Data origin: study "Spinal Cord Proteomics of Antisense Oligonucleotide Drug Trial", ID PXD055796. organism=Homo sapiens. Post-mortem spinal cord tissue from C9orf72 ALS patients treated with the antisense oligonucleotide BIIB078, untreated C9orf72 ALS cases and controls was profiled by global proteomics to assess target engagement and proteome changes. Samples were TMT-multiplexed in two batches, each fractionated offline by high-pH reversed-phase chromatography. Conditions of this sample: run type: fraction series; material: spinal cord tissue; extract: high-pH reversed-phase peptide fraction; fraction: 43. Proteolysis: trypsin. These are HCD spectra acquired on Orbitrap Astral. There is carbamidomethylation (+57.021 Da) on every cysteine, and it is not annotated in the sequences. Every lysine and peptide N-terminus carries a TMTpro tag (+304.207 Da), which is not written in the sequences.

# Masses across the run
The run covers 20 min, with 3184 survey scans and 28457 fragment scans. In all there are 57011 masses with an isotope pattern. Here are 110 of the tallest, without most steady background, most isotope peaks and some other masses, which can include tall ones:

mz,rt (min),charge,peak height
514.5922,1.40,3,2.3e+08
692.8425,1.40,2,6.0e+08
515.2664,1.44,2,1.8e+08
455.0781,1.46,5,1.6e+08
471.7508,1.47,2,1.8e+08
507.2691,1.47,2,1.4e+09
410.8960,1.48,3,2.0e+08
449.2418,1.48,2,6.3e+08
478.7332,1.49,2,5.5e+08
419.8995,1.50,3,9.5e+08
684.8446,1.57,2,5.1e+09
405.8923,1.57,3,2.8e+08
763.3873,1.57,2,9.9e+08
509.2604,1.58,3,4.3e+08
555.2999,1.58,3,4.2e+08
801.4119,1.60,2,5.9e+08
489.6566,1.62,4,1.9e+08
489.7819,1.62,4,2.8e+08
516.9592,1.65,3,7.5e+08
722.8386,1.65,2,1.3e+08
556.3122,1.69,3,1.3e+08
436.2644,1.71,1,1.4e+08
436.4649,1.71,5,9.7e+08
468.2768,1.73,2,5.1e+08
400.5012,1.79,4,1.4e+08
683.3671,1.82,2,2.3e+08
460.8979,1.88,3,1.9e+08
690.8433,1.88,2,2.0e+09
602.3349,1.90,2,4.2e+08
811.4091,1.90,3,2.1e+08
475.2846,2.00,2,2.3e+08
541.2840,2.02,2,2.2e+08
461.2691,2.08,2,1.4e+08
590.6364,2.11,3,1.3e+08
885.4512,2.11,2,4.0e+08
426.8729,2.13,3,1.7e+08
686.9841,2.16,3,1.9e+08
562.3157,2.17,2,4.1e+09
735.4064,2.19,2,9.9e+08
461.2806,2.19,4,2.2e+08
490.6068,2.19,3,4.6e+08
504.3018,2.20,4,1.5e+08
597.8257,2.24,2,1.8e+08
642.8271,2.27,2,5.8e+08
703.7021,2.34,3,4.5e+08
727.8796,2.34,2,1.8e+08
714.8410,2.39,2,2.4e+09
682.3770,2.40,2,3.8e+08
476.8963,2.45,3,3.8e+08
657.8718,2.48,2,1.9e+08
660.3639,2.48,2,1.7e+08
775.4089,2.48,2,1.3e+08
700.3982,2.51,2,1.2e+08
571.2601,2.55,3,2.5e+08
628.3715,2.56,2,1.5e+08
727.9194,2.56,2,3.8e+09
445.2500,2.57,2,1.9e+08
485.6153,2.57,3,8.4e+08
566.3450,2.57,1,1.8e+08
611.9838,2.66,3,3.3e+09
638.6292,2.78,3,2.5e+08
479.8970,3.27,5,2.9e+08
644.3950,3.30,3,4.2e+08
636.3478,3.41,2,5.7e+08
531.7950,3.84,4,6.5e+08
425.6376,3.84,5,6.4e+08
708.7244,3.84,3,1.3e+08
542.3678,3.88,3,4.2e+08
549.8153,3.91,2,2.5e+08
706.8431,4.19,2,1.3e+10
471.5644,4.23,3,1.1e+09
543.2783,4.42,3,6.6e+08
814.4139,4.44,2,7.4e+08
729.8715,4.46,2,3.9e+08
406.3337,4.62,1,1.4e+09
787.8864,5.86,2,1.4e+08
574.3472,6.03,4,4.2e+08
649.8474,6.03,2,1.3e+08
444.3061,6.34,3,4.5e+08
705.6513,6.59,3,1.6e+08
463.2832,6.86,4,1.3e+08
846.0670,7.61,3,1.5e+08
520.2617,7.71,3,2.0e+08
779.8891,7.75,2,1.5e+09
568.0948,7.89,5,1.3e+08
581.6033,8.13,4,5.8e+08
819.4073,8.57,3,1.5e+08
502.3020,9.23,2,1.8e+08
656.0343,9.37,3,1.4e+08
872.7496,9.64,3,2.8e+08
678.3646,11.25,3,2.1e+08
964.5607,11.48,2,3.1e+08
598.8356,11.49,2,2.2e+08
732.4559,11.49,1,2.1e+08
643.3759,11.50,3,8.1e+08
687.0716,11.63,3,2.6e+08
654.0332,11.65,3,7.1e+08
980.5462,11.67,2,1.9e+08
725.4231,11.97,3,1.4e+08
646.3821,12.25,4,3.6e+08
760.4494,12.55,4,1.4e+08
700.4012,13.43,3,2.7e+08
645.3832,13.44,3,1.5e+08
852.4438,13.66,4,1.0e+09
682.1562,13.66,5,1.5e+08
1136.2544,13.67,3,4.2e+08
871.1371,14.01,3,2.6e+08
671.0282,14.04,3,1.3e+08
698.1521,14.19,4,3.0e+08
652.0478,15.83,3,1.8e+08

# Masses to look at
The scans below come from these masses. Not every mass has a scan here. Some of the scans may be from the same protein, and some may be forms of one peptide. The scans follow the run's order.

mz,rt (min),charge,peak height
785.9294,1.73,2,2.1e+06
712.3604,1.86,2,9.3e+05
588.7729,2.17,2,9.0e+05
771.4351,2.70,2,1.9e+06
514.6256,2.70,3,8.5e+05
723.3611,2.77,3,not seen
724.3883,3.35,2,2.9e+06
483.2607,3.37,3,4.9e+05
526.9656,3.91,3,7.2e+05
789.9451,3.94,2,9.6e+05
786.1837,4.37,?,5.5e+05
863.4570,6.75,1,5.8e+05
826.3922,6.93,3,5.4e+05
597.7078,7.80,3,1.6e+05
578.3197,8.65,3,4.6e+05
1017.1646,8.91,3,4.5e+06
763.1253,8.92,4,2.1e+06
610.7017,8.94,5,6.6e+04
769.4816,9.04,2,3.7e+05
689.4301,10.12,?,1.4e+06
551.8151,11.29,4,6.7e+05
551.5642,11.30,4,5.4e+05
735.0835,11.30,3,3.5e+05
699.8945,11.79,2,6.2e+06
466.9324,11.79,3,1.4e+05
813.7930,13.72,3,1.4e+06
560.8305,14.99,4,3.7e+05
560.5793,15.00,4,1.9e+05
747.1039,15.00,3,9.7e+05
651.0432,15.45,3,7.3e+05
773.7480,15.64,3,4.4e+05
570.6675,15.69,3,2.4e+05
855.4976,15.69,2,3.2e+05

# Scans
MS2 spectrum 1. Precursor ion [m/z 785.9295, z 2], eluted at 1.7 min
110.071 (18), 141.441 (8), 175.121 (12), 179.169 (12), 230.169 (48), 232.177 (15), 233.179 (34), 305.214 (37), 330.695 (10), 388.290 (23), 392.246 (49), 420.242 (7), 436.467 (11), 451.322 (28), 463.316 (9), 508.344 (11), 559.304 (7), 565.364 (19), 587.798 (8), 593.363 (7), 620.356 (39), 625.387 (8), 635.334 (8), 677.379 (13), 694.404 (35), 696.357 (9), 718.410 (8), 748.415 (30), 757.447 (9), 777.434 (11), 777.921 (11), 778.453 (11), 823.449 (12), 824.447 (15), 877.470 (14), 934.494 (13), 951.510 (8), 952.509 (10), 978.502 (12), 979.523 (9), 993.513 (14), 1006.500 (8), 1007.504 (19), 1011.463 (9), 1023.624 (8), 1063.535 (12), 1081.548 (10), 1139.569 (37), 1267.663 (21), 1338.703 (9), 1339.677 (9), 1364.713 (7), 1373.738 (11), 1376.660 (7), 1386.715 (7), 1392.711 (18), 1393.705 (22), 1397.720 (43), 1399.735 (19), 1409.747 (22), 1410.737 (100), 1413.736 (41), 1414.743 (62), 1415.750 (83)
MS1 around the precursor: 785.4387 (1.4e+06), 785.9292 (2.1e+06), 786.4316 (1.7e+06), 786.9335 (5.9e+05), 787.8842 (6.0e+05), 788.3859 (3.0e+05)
First choice: SVEQEENK 99%
Ion assignments: 392.246 b1 | 620.356 b3 | 305.214 cleaved tag | 694.404 y3 | 748.415 b4 | 451.322 y1 | 565.364 y2 | 877.470 b5 | 677.379 y3-NH3 | 978.502 a6 | 823.449 y4 | 1063.535 y6-NH3 | 463.316 a2 | 1006.500 b6 | 951.510 y5

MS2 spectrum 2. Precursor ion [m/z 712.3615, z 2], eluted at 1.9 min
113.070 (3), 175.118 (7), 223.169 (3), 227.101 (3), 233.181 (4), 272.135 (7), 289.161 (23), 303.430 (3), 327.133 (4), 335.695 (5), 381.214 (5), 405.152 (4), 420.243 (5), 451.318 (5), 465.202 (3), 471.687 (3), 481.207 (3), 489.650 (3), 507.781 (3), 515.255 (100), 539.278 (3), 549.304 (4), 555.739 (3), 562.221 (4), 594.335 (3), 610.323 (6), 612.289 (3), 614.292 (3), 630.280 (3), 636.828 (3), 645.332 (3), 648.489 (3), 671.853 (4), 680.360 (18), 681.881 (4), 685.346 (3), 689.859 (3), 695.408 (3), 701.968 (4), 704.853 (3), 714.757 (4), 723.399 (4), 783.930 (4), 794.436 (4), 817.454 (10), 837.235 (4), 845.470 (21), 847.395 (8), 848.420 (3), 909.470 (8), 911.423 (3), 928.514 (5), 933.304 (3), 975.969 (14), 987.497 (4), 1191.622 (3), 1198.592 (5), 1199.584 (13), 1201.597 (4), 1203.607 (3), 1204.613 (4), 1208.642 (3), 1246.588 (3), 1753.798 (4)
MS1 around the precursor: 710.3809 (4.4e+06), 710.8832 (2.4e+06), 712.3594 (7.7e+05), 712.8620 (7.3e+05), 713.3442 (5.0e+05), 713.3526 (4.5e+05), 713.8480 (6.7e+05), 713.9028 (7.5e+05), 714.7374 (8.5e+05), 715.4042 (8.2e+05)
First choice: SM(ox)ALADPENR 99%
Ion assignments: 515.255 y4 | 289.161 y2 | 845.470 b6-CH4SO | 680.360 parent-CH4SO++ | 909.470 b6 | 175.118 y1 | 272.135 y2-NH3 | 610.323 b3 | 794.436 b5 | 723.399 b4 | 630.280 y5 | 539.278 b2 | 695.408 a4

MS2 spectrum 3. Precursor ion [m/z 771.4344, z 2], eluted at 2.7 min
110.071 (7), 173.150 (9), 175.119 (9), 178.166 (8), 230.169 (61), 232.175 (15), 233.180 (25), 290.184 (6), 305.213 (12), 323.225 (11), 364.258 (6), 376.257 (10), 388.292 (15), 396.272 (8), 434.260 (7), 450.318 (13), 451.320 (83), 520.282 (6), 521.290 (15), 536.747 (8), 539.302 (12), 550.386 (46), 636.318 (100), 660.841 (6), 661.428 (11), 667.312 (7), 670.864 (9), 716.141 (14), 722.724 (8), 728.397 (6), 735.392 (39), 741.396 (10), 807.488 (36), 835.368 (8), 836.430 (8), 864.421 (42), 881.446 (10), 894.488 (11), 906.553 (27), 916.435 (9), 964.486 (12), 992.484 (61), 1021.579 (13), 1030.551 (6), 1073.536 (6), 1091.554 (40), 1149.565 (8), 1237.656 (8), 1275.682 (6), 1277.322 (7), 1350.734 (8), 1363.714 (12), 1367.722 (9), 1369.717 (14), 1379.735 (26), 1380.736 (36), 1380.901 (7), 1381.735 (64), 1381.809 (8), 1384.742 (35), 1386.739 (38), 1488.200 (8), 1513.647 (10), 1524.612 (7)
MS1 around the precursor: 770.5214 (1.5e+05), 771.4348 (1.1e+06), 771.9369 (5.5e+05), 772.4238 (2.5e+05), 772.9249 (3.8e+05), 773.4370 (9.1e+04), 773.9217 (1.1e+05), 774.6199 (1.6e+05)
First choice: SEDVEQVK 99%
Ion assignments: 636.318 b3 | 451.320 y1 | 992.484 b6 | 550.386 y2 | 864.421 b5 | 1091.554 b7 | 735.392 b4 | 807.488 y4 | 906.553 y5 | 521.290 b2 | 1021.579 y6 | 305.213 cleaved tag | 964.486 a6 | 661.428 y3-NH3 | 836.430 a5 | 364.258 a1 | 1073.536 b7-H2O

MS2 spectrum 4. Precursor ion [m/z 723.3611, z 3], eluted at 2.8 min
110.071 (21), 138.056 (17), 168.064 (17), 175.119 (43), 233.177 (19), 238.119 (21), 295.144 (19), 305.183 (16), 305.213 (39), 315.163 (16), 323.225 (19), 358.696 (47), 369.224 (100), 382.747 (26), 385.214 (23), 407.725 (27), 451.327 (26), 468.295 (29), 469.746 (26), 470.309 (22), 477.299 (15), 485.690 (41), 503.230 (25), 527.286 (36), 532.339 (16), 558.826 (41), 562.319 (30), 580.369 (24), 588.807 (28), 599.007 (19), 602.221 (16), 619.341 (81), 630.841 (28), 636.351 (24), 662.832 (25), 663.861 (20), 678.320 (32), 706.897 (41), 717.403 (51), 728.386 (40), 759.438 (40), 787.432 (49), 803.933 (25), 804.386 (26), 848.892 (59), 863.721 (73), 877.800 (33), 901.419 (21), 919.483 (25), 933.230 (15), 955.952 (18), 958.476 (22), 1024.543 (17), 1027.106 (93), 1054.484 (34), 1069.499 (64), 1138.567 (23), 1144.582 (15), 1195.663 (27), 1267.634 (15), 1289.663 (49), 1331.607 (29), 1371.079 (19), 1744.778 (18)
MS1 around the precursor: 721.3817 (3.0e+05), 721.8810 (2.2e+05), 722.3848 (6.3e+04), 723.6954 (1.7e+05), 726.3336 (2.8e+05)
First choice: GEAGPAGPTGPAGECSVPPR 90%
Ion assignments: 369.224 y3 | 619.341 b4 | 1069.499 y10 | 787.432 b6 | 175.119 y1 | 759.438 a6 | 562.319 b3 | 468.295 y4 | 662.832 y13++ | 901.419 y8 | 1024.543 b9-H2O

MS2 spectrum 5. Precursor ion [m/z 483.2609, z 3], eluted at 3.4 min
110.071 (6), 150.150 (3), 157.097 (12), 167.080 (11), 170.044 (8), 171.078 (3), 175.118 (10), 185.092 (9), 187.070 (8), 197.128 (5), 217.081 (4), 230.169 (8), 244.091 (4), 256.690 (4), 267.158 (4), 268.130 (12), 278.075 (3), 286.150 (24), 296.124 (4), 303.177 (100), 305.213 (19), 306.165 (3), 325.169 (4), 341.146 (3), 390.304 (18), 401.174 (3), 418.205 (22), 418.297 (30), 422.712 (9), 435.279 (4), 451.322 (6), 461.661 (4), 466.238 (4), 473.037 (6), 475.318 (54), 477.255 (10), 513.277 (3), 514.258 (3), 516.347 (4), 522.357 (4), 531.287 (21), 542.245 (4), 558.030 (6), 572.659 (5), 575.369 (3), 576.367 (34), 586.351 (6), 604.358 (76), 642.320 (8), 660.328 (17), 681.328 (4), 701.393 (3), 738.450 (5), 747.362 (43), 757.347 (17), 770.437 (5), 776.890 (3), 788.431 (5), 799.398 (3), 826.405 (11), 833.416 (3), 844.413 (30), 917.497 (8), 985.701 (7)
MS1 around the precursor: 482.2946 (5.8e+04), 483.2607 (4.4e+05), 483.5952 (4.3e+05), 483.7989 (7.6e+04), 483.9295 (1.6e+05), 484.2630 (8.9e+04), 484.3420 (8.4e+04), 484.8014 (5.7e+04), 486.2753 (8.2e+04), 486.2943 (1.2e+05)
First choice: LGEPSEIDQR 99%
Ion assignments: 303.177 y2 | 604.358 b3 | 475.318 b2 | 747.362 y6 | 576.367 a3 | 844.413 y7 | 418.297 b1 | 286.150 y2-NH3 | 418.205 y3 | 531.287 y4 | 305.213 cleaved tag | 390.304 a1 | 660.328 y5 | 157.097 internal PS-CO | 826.405 y7-H2O | 167.080 internal PS-H2O | 477.255 parent-H2O+++ | 175.118 y1 | 185.092 internal PS | 422.712 y7++ | 187.070 internal GE | 642.320 y5-H2O | 917.497 b6 | 586.351 b3-H2O | 770.437 b5-H2O | 542.245 internal PSEID | 244.091 internal DQ | 217.081 internal SE | 514.258 y4-NH3 | 513.277 y4-H2O | 401.174 y3-NH3

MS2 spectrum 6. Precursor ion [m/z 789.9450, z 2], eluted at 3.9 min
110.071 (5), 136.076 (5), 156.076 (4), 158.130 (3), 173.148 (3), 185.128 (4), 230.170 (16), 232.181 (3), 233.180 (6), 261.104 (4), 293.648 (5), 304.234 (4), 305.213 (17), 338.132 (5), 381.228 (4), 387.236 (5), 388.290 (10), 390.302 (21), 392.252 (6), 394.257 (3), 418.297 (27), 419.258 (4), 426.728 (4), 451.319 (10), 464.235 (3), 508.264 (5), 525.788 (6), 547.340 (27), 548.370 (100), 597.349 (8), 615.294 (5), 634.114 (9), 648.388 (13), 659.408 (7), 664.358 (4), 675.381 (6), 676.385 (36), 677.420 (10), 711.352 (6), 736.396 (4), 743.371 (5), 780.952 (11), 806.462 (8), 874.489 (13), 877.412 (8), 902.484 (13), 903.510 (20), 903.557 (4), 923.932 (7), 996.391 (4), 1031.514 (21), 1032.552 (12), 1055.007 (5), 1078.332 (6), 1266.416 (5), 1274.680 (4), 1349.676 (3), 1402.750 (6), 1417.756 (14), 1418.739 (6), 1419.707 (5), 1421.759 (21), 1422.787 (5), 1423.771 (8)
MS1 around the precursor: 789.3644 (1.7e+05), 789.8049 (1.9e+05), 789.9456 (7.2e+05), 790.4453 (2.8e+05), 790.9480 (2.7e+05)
First choice: LEEPEEPK 99%
Ion assignments: 548.370 y2 | 676.385 b3 | 547.340 b2 | 418.297 b1 | 390.302 a1 | 1031.514 b6 | 903.510 y5 | 305.213 cleaved tag | 648.388 a3 | 902.484 b5 | 1032.552 y6 | 780.952 parent-H2O++ | 677.420 y3 | 451.319 y1 | 806.462 y4 | 659.408 y3-H2O | 508.264 y6-NH3++

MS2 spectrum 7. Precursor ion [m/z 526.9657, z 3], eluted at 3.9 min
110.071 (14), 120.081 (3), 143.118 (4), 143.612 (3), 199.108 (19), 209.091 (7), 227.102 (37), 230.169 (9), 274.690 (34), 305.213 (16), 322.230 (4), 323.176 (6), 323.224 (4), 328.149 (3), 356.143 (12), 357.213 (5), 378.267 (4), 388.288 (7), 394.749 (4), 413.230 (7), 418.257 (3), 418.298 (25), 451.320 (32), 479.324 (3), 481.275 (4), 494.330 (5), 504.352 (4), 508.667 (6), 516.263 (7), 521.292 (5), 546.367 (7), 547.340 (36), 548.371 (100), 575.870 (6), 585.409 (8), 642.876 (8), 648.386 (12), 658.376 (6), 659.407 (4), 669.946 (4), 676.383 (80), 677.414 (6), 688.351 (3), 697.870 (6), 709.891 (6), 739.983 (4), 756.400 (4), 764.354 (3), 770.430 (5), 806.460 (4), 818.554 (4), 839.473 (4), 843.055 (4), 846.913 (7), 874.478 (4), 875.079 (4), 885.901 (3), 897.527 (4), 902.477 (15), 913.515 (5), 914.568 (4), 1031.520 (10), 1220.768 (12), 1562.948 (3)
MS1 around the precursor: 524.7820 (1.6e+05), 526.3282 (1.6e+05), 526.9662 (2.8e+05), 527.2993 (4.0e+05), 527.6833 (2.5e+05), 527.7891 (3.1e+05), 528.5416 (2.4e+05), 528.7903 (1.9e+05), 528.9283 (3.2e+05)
The same neutral mass as scan 6, at another charge and at about the same time. Shared peaks include that scan's b2, b3, b5, b6, y1, y2, y3 and y4.
First choice: LEEPEEPK 99%
Ion assignments: 548.371 y2 | 676.383 b3 | 227.102 internal EP | 547.340 b2 | 274.690 y2++ | 451.320 y1 | 418.298 b1 | 199.108 internal EP-CO | 305.213 cleaved tag | 902.477 b5 | 648.386 a3 | 356.143 internal EEP | 1031.520 b6 | 209.091 internal EP-H2O | 677.414 y3 | 658.376 b3-H2O | 521.292 parent-NH3+++ | 659.407 y3-H2O | 874.478 a5 | 806.460 y4

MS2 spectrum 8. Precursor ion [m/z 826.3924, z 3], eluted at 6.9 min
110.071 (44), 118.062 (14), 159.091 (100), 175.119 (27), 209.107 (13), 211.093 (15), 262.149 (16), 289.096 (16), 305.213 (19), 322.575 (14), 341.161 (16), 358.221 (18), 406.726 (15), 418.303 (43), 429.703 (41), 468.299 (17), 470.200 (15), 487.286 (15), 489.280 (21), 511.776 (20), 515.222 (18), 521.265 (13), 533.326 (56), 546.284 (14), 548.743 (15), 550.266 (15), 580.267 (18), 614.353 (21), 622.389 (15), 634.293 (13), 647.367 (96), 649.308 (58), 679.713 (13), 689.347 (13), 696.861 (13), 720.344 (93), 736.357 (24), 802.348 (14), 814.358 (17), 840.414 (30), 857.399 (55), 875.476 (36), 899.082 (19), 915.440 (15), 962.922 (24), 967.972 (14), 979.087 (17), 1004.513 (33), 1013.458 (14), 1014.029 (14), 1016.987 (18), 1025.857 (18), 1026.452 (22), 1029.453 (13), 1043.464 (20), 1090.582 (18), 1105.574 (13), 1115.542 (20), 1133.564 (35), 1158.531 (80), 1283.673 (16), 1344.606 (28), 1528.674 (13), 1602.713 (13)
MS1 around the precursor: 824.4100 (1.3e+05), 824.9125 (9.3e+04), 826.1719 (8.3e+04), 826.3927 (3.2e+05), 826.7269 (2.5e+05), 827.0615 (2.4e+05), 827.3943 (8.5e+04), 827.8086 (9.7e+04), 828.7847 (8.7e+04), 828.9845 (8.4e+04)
First choice: LDNLDEEWATEHACQVSR 99%
Ion assignments: 159.091 Imm-W | 647.367 b3 | 720.344 y6 | 1158.531 y10 | 649.308 y5 | 533.326 b2 | 857.399 y7 | 110.071 Imm-H | 418.303 b1 | 875.476 b5 | 1133.564 b7 | 1004.513 b6 | 1344.606 y11 | 175.119 y1 | 489.280 y4 | 1115.542 b7-H2O | 305.213 cleaved tag | 262.149 y2 | 289.096 internal CQ | 1105.574 a7 | 1602.713 y13

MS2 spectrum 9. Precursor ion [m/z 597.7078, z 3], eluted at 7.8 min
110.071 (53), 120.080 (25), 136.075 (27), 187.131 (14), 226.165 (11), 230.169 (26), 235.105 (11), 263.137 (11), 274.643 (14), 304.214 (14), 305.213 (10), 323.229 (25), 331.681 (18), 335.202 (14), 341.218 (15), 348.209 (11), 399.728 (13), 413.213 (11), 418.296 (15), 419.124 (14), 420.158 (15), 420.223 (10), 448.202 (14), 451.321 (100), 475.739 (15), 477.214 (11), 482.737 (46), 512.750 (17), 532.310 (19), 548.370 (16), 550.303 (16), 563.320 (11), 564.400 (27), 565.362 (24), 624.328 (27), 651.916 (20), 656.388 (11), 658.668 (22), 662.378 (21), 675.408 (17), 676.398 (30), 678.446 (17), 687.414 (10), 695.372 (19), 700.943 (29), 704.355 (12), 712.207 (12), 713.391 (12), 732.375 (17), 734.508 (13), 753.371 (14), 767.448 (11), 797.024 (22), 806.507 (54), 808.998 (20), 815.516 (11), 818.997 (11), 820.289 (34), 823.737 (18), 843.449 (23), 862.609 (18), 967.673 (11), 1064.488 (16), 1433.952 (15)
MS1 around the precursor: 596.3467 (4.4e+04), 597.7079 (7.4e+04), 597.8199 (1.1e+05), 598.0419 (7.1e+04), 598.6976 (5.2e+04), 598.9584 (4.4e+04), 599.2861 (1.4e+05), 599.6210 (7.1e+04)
First choice: IFIQHNGLIK 99%
Ion assignments: 451.321 y1 | 806.507 b4 | 110.071 Imm-H | 564.400 y2 | 120.080 Imm-F | 565.362 b2 | 662.378 b9-NH3++ | 678.446 b3 | 418.296 b1 | 734.508 y4 | 226.165 y1++ | 687.414 y9++ | 305.213 cleaved tag

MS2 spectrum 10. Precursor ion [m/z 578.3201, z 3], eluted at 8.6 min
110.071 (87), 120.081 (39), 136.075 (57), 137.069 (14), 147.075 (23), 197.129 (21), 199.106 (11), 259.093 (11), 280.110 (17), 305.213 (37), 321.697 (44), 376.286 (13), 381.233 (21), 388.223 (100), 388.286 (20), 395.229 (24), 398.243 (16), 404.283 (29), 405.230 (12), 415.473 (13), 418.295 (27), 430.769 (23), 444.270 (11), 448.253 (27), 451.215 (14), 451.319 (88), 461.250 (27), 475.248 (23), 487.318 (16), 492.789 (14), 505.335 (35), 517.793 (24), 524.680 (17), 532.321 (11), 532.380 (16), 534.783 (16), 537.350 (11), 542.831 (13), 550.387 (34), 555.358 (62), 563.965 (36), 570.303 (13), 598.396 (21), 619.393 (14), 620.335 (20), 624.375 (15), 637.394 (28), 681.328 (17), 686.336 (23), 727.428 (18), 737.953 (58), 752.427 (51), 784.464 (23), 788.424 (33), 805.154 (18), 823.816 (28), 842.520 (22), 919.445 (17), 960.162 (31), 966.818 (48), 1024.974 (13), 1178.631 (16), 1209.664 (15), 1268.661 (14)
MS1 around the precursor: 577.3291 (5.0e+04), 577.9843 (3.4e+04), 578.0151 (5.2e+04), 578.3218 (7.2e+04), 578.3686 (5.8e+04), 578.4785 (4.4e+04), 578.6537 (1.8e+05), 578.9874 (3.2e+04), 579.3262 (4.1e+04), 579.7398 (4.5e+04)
First choice: VTHFCFWK 99%
Ion assignments: 451.319 y1 | 110.071 Imm-H | 321.697 b3++ | 120.081 Imm-F | 305.213 cleaved tag | 505.335 b2 | 404.283 b1 | 637.394 y2 | 395.229 b4++ | 784.464 y3 | 475.248 b5++ | 487.318 b2-H2O | 624.375 b3-H2O | 376.286 a1

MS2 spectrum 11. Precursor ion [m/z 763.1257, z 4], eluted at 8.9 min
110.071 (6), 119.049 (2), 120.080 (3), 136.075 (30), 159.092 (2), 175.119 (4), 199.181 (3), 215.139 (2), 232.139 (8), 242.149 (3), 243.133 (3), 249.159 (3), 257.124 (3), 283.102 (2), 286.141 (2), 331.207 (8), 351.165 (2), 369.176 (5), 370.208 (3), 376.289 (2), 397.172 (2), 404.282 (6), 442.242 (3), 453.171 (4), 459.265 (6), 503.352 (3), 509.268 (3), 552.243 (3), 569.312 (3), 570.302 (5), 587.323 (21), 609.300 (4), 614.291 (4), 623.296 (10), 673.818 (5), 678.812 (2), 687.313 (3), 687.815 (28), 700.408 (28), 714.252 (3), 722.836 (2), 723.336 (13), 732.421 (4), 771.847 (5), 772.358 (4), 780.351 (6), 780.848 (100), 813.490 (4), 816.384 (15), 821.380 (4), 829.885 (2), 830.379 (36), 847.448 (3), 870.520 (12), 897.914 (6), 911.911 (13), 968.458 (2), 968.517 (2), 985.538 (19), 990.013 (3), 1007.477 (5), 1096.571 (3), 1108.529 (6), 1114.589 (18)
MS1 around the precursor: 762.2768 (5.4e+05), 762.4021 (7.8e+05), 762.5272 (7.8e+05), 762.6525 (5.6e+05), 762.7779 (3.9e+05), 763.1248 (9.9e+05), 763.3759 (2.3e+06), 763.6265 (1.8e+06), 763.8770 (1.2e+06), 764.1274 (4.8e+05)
First choice: VVNDDCTHEADVYIEN(deam)GIIQQVGR 99%
Ion assignments: 780.848 b11++ | 830.379 b12++ | 136.075 Imm-Y | 687.815 b9++ | 700.408 y6 | 587.323 y5 | 985.538 y9 | 1114.589 y10 | 723.336 b10++ | 911.911 b13++ | 870.520 y8 | 623.296 b8++ | 331.207 y3 | 232.139 y2 | 1108.529 b7 | 459.265 y4 | 110.071 Imm-H | 404.282 b1 | 570.302 y5-NH3 | 771.847 b11-H2O++ | 1007.477 b6 | 175.119 y1 | 732.421 b4 | 453.171 internal HEAD | 813.490 y7 | 821.380 b12-H2O++ | 614.291 b8-H2O++ | 242.149 internal IQ | 847.448 b5 | 503.352 b2 | 370.208 internal IQQ | 243.133 internal IE | 442.242 y4-NH3 | 1096.571 y10-H2O | 257.124 internal QQ | 215.139 internal IE-CO | 968.458 b14++ | 678.812 b9-H2O++ | 286.141 internal ADV | 376.289 a1 | 968.517 y9-NH3

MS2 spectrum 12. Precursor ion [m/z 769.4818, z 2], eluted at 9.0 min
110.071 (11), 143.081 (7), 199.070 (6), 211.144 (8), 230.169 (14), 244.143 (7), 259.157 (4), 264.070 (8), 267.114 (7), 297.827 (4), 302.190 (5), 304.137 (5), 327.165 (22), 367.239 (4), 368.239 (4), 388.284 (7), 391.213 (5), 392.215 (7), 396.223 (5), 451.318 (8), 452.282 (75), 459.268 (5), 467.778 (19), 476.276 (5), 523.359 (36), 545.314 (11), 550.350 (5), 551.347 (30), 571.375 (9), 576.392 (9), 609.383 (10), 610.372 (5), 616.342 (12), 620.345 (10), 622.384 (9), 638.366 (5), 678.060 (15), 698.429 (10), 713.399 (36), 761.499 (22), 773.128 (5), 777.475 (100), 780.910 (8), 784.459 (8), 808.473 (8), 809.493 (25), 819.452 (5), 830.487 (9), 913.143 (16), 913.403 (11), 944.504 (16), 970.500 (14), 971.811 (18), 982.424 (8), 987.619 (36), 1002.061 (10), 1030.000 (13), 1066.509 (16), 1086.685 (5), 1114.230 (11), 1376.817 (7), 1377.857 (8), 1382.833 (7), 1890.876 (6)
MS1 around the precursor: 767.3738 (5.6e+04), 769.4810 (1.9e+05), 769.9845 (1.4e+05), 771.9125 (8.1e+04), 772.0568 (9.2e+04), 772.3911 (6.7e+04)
First choice: FVPLPASAK 95%
Ion assignments: 777.475 y5 | 452.282 b1 | 987.619 y7 | 523.359 a2 | 551.347 b2 | 761.499 b4 | 327.165 internal PASA | 609.383 y3 | 451.318 y1 | 1086.685 y8

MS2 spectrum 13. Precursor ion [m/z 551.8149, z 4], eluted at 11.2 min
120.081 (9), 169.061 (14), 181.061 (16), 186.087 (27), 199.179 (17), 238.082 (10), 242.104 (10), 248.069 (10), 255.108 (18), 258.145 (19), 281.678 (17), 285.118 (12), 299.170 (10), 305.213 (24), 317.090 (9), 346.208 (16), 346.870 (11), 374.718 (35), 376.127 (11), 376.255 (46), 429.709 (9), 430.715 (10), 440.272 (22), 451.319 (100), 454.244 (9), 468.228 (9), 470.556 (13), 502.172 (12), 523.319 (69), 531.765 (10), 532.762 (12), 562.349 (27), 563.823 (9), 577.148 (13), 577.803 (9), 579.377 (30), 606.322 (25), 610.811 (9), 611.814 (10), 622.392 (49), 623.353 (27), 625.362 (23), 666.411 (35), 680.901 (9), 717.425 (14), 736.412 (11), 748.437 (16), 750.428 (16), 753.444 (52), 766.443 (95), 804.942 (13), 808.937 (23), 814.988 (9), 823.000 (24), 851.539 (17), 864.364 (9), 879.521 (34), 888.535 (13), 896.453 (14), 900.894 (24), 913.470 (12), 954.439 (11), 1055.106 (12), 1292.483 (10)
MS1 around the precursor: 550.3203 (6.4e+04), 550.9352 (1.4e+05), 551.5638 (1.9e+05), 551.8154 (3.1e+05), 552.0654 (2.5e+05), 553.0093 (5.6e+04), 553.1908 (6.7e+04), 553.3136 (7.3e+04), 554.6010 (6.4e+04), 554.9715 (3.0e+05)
First choice: AFVSGLLIGQCSSQK selected as M+1 99%
Ion assignments: 451.319 y1 | 766.443 b5 | 523.319 b2 | 753.444 y4 | 622.392 b3 | 376.255 b1 | 666.411 y3 | 879.521 b6 | 579.377 y2 | 186.087 internal GQ | 562.349 y2-NH3 | 606.322 y8++ | 305.213 cleaved tag | 258.145 internal SGL | 281.678 y2-NH3++ | 748.437 b5-H2O | 896.453 y5-NH3 | 913.470 y5 | 736.412 y4-NH3 | 376.127 internal QCS | 248.069 internal CS | 299.170 internal IGQ | 120.081 Imm-F

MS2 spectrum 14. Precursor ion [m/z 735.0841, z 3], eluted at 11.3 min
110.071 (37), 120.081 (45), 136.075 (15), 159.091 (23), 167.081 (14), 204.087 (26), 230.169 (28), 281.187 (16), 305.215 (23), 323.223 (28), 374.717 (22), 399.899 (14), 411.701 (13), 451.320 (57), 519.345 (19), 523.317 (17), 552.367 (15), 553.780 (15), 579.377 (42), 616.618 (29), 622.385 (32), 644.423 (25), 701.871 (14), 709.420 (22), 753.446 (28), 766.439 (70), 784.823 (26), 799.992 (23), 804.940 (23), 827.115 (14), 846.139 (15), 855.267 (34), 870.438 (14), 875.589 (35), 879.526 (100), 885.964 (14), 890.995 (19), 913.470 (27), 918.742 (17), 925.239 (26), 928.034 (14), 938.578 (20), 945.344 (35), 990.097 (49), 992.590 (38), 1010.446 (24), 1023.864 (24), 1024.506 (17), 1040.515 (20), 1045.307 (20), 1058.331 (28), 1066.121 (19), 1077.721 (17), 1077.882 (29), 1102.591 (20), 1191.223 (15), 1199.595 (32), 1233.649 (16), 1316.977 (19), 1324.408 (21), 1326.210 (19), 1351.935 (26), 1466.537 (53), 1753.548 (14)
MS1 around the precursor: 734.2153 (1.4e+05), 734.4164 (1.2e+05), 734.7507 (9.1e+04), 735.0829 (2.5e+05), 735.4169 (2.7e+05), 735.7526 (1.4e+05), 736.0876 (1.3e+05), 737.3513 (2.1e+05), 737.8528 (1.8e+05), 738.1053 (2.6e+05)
First choice: AFVSGLLIGQCSSQK 99%
Ion assignments: 879.526 b6 | 766.439 b5 | 451.320 y1 | 120.081 Imm-F | 579.377 y2 | 622.385 b3 | 753.446 y4 | 913.470 y5 | 305.215 cleaved tag | 709.420 b4 | 523.317 b2 | 1024.506 y6-NH3

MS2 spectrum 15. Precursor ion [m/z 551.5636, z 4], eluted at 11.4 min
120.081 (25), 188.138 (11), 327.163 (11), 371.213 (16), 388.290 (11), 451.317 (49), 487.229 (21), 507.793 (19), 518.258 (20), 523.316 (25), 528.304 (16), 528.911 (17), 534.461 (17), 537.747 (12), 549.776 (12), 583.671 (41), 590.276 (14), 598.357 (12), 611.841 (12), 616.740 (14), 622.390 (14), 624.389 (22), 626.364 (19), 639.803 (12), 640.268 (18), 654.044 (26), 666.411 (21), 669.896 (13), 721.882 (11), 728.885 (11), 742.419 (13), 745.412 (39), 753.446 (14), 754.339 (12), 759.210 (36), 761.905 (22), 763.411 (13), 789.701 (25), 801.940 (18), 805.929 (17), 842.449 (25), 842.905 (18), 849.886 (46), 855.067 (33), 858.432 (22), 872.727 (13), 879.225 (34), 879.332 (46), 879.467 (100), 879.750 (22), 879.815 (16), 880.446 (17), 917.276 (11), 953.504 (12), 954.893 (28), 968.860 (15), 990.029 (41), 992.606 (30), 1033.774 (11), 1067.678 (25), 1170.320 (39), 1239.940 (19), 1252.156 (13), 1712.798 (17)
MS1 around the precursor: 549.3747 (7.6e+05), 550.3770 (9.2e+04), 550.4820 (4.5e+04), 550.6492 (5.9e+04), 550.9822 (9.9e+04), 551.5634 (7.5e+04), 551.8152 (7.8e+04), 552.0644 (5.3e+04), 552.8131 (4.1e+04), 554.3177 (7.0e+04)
Same neutral mass as scan 14, at another charge and at about the same time. Shared peaks include scan 14's b2, b3, y1 and y4.
First choice: AFVSGLLIGQCSSQK 90%
Ion assignments: 451.317 y1 | 992.606 b7 | 120.081 Imm-F | 523.316 b2 | 666.411 y3 | 622.390 b3 | 753.446 y4 | 549.776 y7++

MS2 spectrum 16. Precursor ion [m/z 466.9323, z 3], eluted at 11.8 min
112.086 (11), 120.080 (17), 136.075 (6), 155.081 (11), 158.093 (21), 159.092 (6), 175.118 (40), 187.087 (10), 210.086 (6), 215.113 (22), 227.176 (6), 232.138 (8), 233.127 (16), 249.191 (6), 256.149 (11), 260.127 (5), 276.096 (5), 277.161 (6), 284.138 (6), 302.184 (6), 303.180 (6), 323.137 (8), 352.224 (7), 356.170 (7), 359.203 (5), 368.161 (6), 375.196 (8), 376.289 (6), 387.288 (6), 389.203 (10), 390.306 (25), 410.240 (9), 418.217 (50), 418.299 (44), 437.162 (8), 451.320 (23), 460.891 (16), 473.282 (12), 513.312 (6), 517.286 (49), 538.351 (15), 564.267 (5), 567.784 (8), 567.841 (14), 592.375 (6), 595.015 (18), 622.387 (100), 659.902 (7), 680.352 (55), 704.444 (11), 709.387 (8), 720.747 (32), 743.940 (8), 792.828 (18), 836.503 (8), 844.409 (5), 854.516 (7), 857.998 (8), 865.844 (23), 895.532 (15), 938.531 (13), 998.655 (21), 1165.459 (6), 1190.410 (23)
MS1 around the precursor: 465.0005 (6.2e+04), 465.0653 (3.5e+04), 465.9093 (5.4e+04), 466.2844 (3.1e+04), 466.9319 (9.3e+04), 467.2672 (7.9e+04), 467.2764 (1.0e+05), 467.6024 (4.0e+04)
First choice: LFGPYVWGR 99%
Ion assignments: 622.387 b3 | 680.352 y5 | 418.217 y3 | 517.286 y4 | 418.299 b1 | 175.118 y1 | 390.306 a1 | 215.113 y2-NH3 | 158.093 y1-NH3 | 120.080 Imm-F | 155.081 internal GP | 112.086 Imm-R-NH3 | 389.203 y6++ | 232.138 y2 | 159.092 Imm-W | 136.075 Imm-Y

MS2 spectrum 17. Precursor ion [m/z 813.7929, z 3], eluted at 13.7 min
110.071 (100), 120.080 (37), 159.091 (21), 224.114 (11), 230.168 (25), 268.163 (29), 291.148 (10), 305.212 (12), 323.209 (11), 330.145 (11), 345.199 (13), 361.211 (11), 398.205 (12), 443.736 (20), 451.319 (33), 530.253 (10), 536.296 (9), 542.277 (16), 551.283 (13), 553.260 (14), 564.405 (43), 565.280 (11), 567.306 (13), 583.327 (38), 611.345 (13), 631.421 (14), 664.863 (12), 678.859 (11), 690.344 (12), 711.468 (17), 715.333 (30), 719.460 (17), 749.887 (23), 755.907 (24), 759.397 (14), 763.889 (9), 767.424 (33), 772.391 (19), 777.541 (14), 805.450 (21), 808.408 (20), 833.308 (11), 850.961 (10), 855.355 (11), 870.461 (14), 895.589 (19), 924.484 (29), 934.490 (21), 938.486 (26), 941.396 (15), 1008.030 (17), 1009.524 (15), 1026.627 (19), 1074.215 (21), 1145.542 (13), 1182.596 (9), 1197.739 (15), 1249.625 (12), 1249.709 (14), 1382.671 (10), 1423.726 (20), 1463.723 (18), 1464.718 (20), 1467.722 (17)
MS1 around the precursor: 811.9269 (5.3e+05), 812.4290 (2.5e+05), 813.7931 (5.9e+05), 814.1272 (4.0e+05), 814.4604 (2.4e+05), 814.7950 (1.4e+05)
First choice: FDLSQNHPLGMAIFLK 99%
Ion assignments: 110.071 Imm-H | 564.405 y2 | 583.327 internal PLGMAI | 120.080 Imm-F | 767.424 b4 | 451.319 y1 | 268.163 internal PLG | 938.486 b14++ | 808.408 b12++ | 895.589 y5 | 1026.627 y6 | 711.468 y3 | 1009.524 b6 | 567.306 b2 | 305.212 cleaved tag | 678.859 b9++ | 565.280 b7-NH3++ | 763.889 b11-H2O++

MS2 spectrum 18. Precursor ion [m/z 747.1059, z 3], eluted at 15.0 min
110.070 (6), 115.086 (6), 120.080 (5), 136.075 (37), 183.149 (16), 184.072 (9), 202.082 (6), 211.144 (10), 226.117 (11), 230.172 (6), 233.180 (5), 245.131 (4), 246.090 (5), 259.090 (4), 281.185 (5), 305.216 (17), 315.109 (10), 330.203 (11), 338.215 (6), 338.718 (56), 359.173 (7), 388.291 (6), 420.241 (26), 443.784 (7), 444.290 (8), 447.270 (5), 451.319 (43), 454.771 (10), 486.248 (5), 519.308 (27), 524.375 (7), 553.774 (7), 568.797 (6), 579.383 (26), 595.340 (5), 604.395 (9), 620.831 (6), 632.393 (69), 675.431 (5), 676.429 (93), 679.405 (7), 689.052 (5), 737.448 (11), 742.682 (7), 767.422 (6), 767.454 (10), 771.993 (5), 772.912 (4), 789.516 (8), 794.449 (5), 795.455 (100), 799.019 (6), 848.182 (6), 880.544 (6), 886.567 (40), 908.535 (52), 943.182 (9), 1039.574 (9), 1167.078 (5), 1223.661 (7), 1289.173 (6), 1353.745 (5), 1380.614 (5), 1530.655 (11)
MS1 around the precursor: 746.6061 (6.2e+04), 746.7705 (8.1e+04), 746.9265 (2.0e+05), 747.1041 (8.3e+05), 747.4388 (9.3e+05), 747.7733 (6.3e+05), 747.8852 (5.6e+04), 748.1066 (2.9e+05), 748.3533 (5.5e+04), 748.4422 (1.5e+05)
First choice: DVLYLMNSIPLPQK 99%
Ion assignments: 795.455 b4 | 676.429 y3 | 632.393 b3 | 338.718 y3++ | 908.535 b5 | 451.319 y1 | 886.567 y5 | 136.075 Imm-Y | 519.308 b2 | 579.383 y2 | 420.241 b1 | 183.149 internal IP-CO | 226.117 internal PQ | 330.203 y3-NH3++ | 211.144 internal IP | 604.395 a3 | 1039.574 b6 | 184.072 internal NS-H2O | 789.516 y4 | 444.290 y5++ M+1 | 359.173 internal LMN | 443.784 y5++ | 202.082 internal NS | 880.544 a5 | 1353.745 b9 | 246.090 internal MN | 245.131 internal LM

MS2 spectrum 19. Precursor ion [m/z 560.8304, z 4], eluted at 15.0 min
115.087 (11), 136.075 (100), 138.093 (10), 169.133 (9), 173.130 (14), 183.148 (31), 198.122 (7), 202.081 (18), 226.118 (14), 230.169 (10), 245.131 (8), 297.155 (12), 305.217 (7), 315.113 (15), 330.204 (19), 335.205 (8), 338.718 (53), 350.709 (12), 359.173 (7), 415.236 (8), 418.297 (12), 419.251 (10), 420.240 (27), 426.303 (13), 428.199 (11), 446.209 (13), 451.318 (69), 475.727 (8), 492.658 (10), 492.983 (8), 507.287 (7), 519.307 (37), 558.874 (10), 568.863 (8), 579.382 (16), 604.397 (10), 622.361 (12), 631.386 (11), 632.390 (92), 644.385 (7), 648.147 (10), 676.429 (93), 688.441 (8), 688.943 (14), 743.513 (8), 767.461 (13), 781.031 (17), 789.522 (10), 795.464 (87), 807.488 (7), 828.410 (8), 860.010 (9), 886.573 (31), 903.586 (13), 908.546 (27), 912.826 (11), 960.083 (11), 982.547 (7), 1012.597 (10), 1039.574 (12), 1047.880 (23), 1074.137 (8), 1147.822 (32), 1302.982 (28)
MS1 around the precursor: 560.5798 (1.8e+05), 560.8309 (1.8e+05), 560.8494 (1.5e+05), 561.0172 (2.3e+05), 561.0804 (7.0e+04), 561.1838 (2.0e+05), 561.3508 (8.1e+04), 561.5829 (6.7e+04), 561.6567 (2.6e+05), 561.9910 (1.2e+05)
First choice: DVLYLMNSIPLPQK selected as M+1 99%
Ion assignments: 136.075 Imm-Y | 676.429 y3 | 632.390 b3 | 795.464 b4 | 451.318 y1 | 338.718 y3++ | 519.307 b2 | 886.573 y5 | 908.546 b5 | 420.240 b1 | 330.204 y3-NH3++ | 202.081 internal NS | 579.382 y2 | 226.118 internal PQ | 767.461 a4 | 1039.574 b6 | 604.397 a3 | 789.522 y4 | 245.131 internal LM | 359.173 internal LMN | 198.122 internal PQ-CO

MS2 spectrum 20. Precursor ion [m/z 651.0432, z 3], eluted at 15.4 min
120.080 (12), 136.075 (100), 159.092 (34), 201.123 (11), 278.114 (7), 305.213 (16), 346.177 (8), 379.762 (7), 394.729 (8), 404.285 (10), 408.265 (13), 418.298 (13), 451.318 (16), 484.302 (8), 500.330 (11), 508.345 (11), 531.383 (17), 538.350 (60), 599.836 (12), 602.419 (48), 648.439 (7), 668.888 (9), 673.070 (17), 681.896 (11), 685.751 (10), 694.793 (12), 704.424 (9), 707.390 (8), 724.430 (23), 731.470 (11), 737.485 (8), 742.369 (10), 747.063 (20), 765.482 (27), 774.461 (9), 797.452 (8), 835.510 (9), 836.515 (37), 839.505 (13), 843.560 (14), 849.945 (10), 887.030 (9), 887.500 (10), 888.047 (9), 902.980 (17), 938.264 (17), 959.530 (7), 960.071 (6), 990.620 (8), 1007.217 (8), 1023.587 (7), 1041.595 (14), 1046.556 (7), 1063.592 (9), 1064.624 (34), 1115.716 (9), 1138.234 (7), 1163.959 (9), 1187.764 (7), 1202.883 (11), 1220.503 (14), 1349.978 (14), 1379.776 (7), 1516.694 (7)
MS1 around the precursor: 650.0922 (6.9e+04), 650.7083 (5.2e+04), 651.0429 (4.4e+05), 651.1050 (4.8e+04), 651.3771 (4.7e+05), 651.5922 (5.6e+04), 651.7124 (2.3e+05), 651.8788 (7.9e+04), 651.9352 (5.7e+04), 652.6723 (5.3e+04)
First choice: LLAYALDYWSK 99%
Ion assignments: 136.075 Imm-Y | 538.350 y2 | 602.419 b3 | 836.515 b5 | 159.092 Imm-W | 1064.624 b7 | 765.482 b4 | 724.430 y3 | 531.383 b2 | 451.318 y1 | 305.213 cleaved tag | 418.298 b1 | 887.500 y4 | 737.485 a4

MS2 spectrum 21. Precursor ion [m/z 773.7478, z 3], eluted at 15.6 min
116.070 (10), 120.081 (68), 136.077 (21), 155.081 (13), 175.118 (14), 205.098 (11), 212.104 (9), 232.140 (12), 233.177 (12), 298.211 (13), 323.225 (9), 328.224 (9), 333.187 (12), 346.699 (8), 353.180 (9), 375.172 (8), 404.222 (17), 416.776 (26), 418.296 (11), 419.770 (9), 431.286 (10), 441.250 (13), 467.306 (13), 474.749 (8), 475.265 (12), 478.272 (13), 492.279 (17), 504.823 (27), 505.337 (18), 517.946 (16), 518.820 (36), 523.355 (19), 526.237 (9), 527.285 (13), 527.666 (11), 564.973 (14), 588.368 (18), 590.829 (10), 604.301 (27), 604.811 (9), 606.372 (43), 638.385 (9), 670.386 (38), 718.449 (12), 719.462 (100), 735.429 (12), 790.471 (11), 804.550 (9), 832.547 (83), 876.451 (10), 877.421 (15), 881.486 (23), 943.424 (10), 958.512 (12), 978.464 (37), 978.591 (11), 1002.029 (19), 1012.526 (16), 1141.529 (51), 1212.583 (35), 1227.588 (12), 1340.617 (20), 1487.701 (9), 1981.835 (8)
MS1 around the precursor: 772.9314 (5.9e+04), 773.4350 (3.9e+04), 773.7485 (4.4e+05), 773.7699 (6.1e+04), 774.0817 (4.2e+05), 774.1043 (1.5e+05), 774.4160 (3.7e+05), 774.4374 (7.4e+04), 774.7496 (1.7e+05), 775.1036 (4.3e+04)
First choice: ISTILFGAAYTCLEAATGR 99%
Ion assignments: 719.462 b4 | 832.547 b5 | 120.081 Imm-F | 1141.529 y10 | 606.372 b3 | 978.464 y9 | 1212.583 y11 | 604.301 y6 | 136.077 Imm-Y | 1340.617 y13 | 505.337 b2 | 588.368 b3-H2O | 404.222 y4 | 877.421 y8 | 175.118 y1 | 333.187 y3 | 475.265 y5 | 232.140 y2 | 418.296 b1 | 205.098 internal FG | 804.550 a5 | 1487.701 y14 | 328.224 internal TIL | 375.172 internal TCL

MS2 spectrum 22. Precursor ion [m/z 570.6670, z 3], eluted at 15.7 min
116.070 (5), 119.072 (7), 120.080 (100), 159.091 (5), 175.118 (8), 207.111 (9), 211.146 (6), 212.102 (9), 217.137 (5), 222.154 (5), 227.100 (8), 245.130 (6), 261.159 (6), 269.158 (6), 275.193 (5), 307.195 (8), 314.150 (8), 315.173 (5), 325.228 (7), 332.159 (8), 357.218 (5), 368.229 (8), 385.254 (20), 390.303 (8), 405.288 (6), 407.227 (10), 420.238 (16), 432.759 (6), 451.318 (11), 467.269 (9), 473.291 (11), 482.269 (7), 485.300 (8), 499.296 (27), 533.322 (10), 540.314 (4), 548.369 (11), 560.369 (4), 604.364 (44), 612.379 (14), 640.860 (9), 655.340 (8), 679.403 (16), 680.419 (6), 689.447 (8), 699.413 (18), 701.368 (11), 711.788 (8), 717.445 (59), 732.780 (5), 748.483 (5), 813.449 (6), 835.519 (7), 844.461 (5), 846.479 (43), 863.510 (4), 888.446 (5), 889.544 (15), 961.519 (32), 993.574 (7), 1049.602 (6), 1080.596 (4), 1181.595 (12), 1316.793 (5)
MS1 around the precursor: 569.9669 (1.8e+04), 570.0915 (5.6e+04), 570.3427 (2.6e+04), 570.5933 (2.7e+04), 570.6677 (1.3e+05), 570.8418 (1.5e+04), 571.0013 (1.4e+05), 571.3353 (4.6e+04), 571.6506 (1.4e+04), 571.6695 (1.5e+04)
First choice: DLALFFSLNPIR 99%
Ion assignments: 120.080 Imm-F | 717.445 b4 | 604.364 b3 | 846.479 y7 | 499.296 y4 | 385.254 y3 | 699.413 y6 | 420.238 b1 | 612.379 y5 | 533.322 b2 | 212.102 internal NP | 368.229 y3-NH3 | 689.447 a4 | 175.118 y1 | 482.269 y4-NH3 | 993.574 b6-H2O | 261.159 internal LF | 1080.596 b7-H2O

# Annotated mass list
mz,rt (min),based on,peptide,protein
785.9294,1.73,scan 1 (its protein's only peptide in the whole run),SVEQEENK,KTN1 (rests on one peptide)
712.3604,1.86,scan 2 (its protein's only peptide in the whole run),SM(ox)ALADPENR,SNTB1 (rests on one peptide)
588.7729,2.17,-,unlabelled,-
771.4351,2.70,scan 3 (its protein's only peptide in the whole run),SEDVEQVK,STX1B (rests on one peptide)
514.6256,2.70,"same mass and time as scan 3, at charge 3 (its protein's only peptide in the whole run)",SEDVEQVK,STX1B (rests on one peptide)
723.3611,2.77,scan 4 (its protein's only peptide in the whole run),GEAGPAGPTGPAGECSVPPR,C1QTNF5 (rests on one peptide)
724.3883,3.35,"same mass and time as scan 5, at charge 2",LGEPSEIDQR,WASHC4
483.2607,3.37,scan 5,LGEPSEIDQR,WASHC4
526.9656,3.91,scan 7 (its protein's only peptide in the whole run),LEEPEEPK,EIF3J (rests on one peptide)
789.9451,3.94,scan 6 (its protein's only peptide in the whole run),LEEPEEPK,EIF3J (rests on one peptide)
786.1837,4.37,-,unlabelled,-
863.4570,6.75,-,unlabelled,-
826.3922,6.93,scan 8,LDNLDEEWATEHACQVSR,ODR4
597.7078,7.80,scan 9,IFIQHNGLIK,NRBP2 (or a close relative)
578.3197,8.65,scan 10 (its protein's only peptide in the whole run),VTHFCFWK,SESTD1 (rests on one peptide)
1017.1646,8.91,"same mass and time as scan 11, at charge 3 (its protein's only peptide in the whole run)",VVNDDCTHEADVYIEN(deam)GIIQQVGR,DPYSL5 (rests on one peptide)
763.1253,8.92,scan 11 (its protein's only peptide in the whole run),VVNDDCTHEADVYIEN(deam)GIIQQVGR,DPYSL5 (rests on one peptide)
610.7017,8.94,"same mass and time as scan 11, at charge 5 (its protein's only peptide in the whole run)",VVNDDCTHEADVYIEN(deam)GIIQQVGR,DPYSL5 (rests on one peptide)
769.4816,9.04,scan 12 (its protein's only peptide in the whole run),FVPLPASAK,TAPBP (rests on one peptide)
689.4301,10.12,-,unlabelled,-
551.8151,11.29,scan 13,AFVSGLLIGQCSSQK selected as M+1,ODR4
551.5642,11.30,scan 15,AFVSGLLIGQCSSQK,ODR4
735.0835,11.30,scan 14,AFVSGLLIGQCSSQK,ODR4
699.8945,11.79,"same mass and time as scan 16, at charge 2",LFGPYVWGR,RNPEP
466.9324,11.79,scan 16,LFGPYVWGR,RNPEP
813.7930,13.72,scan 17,FDLSQNHPLGMAIFLK,FASN
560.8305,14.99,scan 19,DVLYLMNSIPLPQK selected as M+1,VPS13C
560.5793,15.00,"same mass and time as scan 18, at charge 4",DVLYLMNSIPLPQK,VPS13C
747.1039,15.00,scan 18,DVLYLMNSIPLPQK,VPS13C
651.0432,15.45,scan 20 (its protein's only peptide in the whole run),LLAYALDYWSK,PANK2 (or a close relative) (rests on one peptide)
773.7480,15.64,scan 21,ISTILFGAAYTCLEAATGR,RNPEP
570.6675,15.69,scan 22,DLALFFSLNPIR,WASHC4
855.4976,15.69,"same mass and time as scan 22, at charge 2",DLALFFSLNPIR,WASHC4

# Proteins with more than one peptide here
- Scans 5 and 22: 2 peptides of WASH complex subunit 4 (WASHC4, Q2M389). These scans cover residues 303-312 and 706-717 of its 1173 residues.
- Scans 8, 13, 14 and 15: 2 peptides of Protein odr-4 homolog (ODR4, Q5SWX8). These scans cover residues 24-38 and 64-81 of its 454 residues.
- Scans 16 and 21: 2 peptides of Aminopeptidase B (RNPEP, Q9H4A4). These scans cover residues 277-285 and 358-376 of its 650 residues.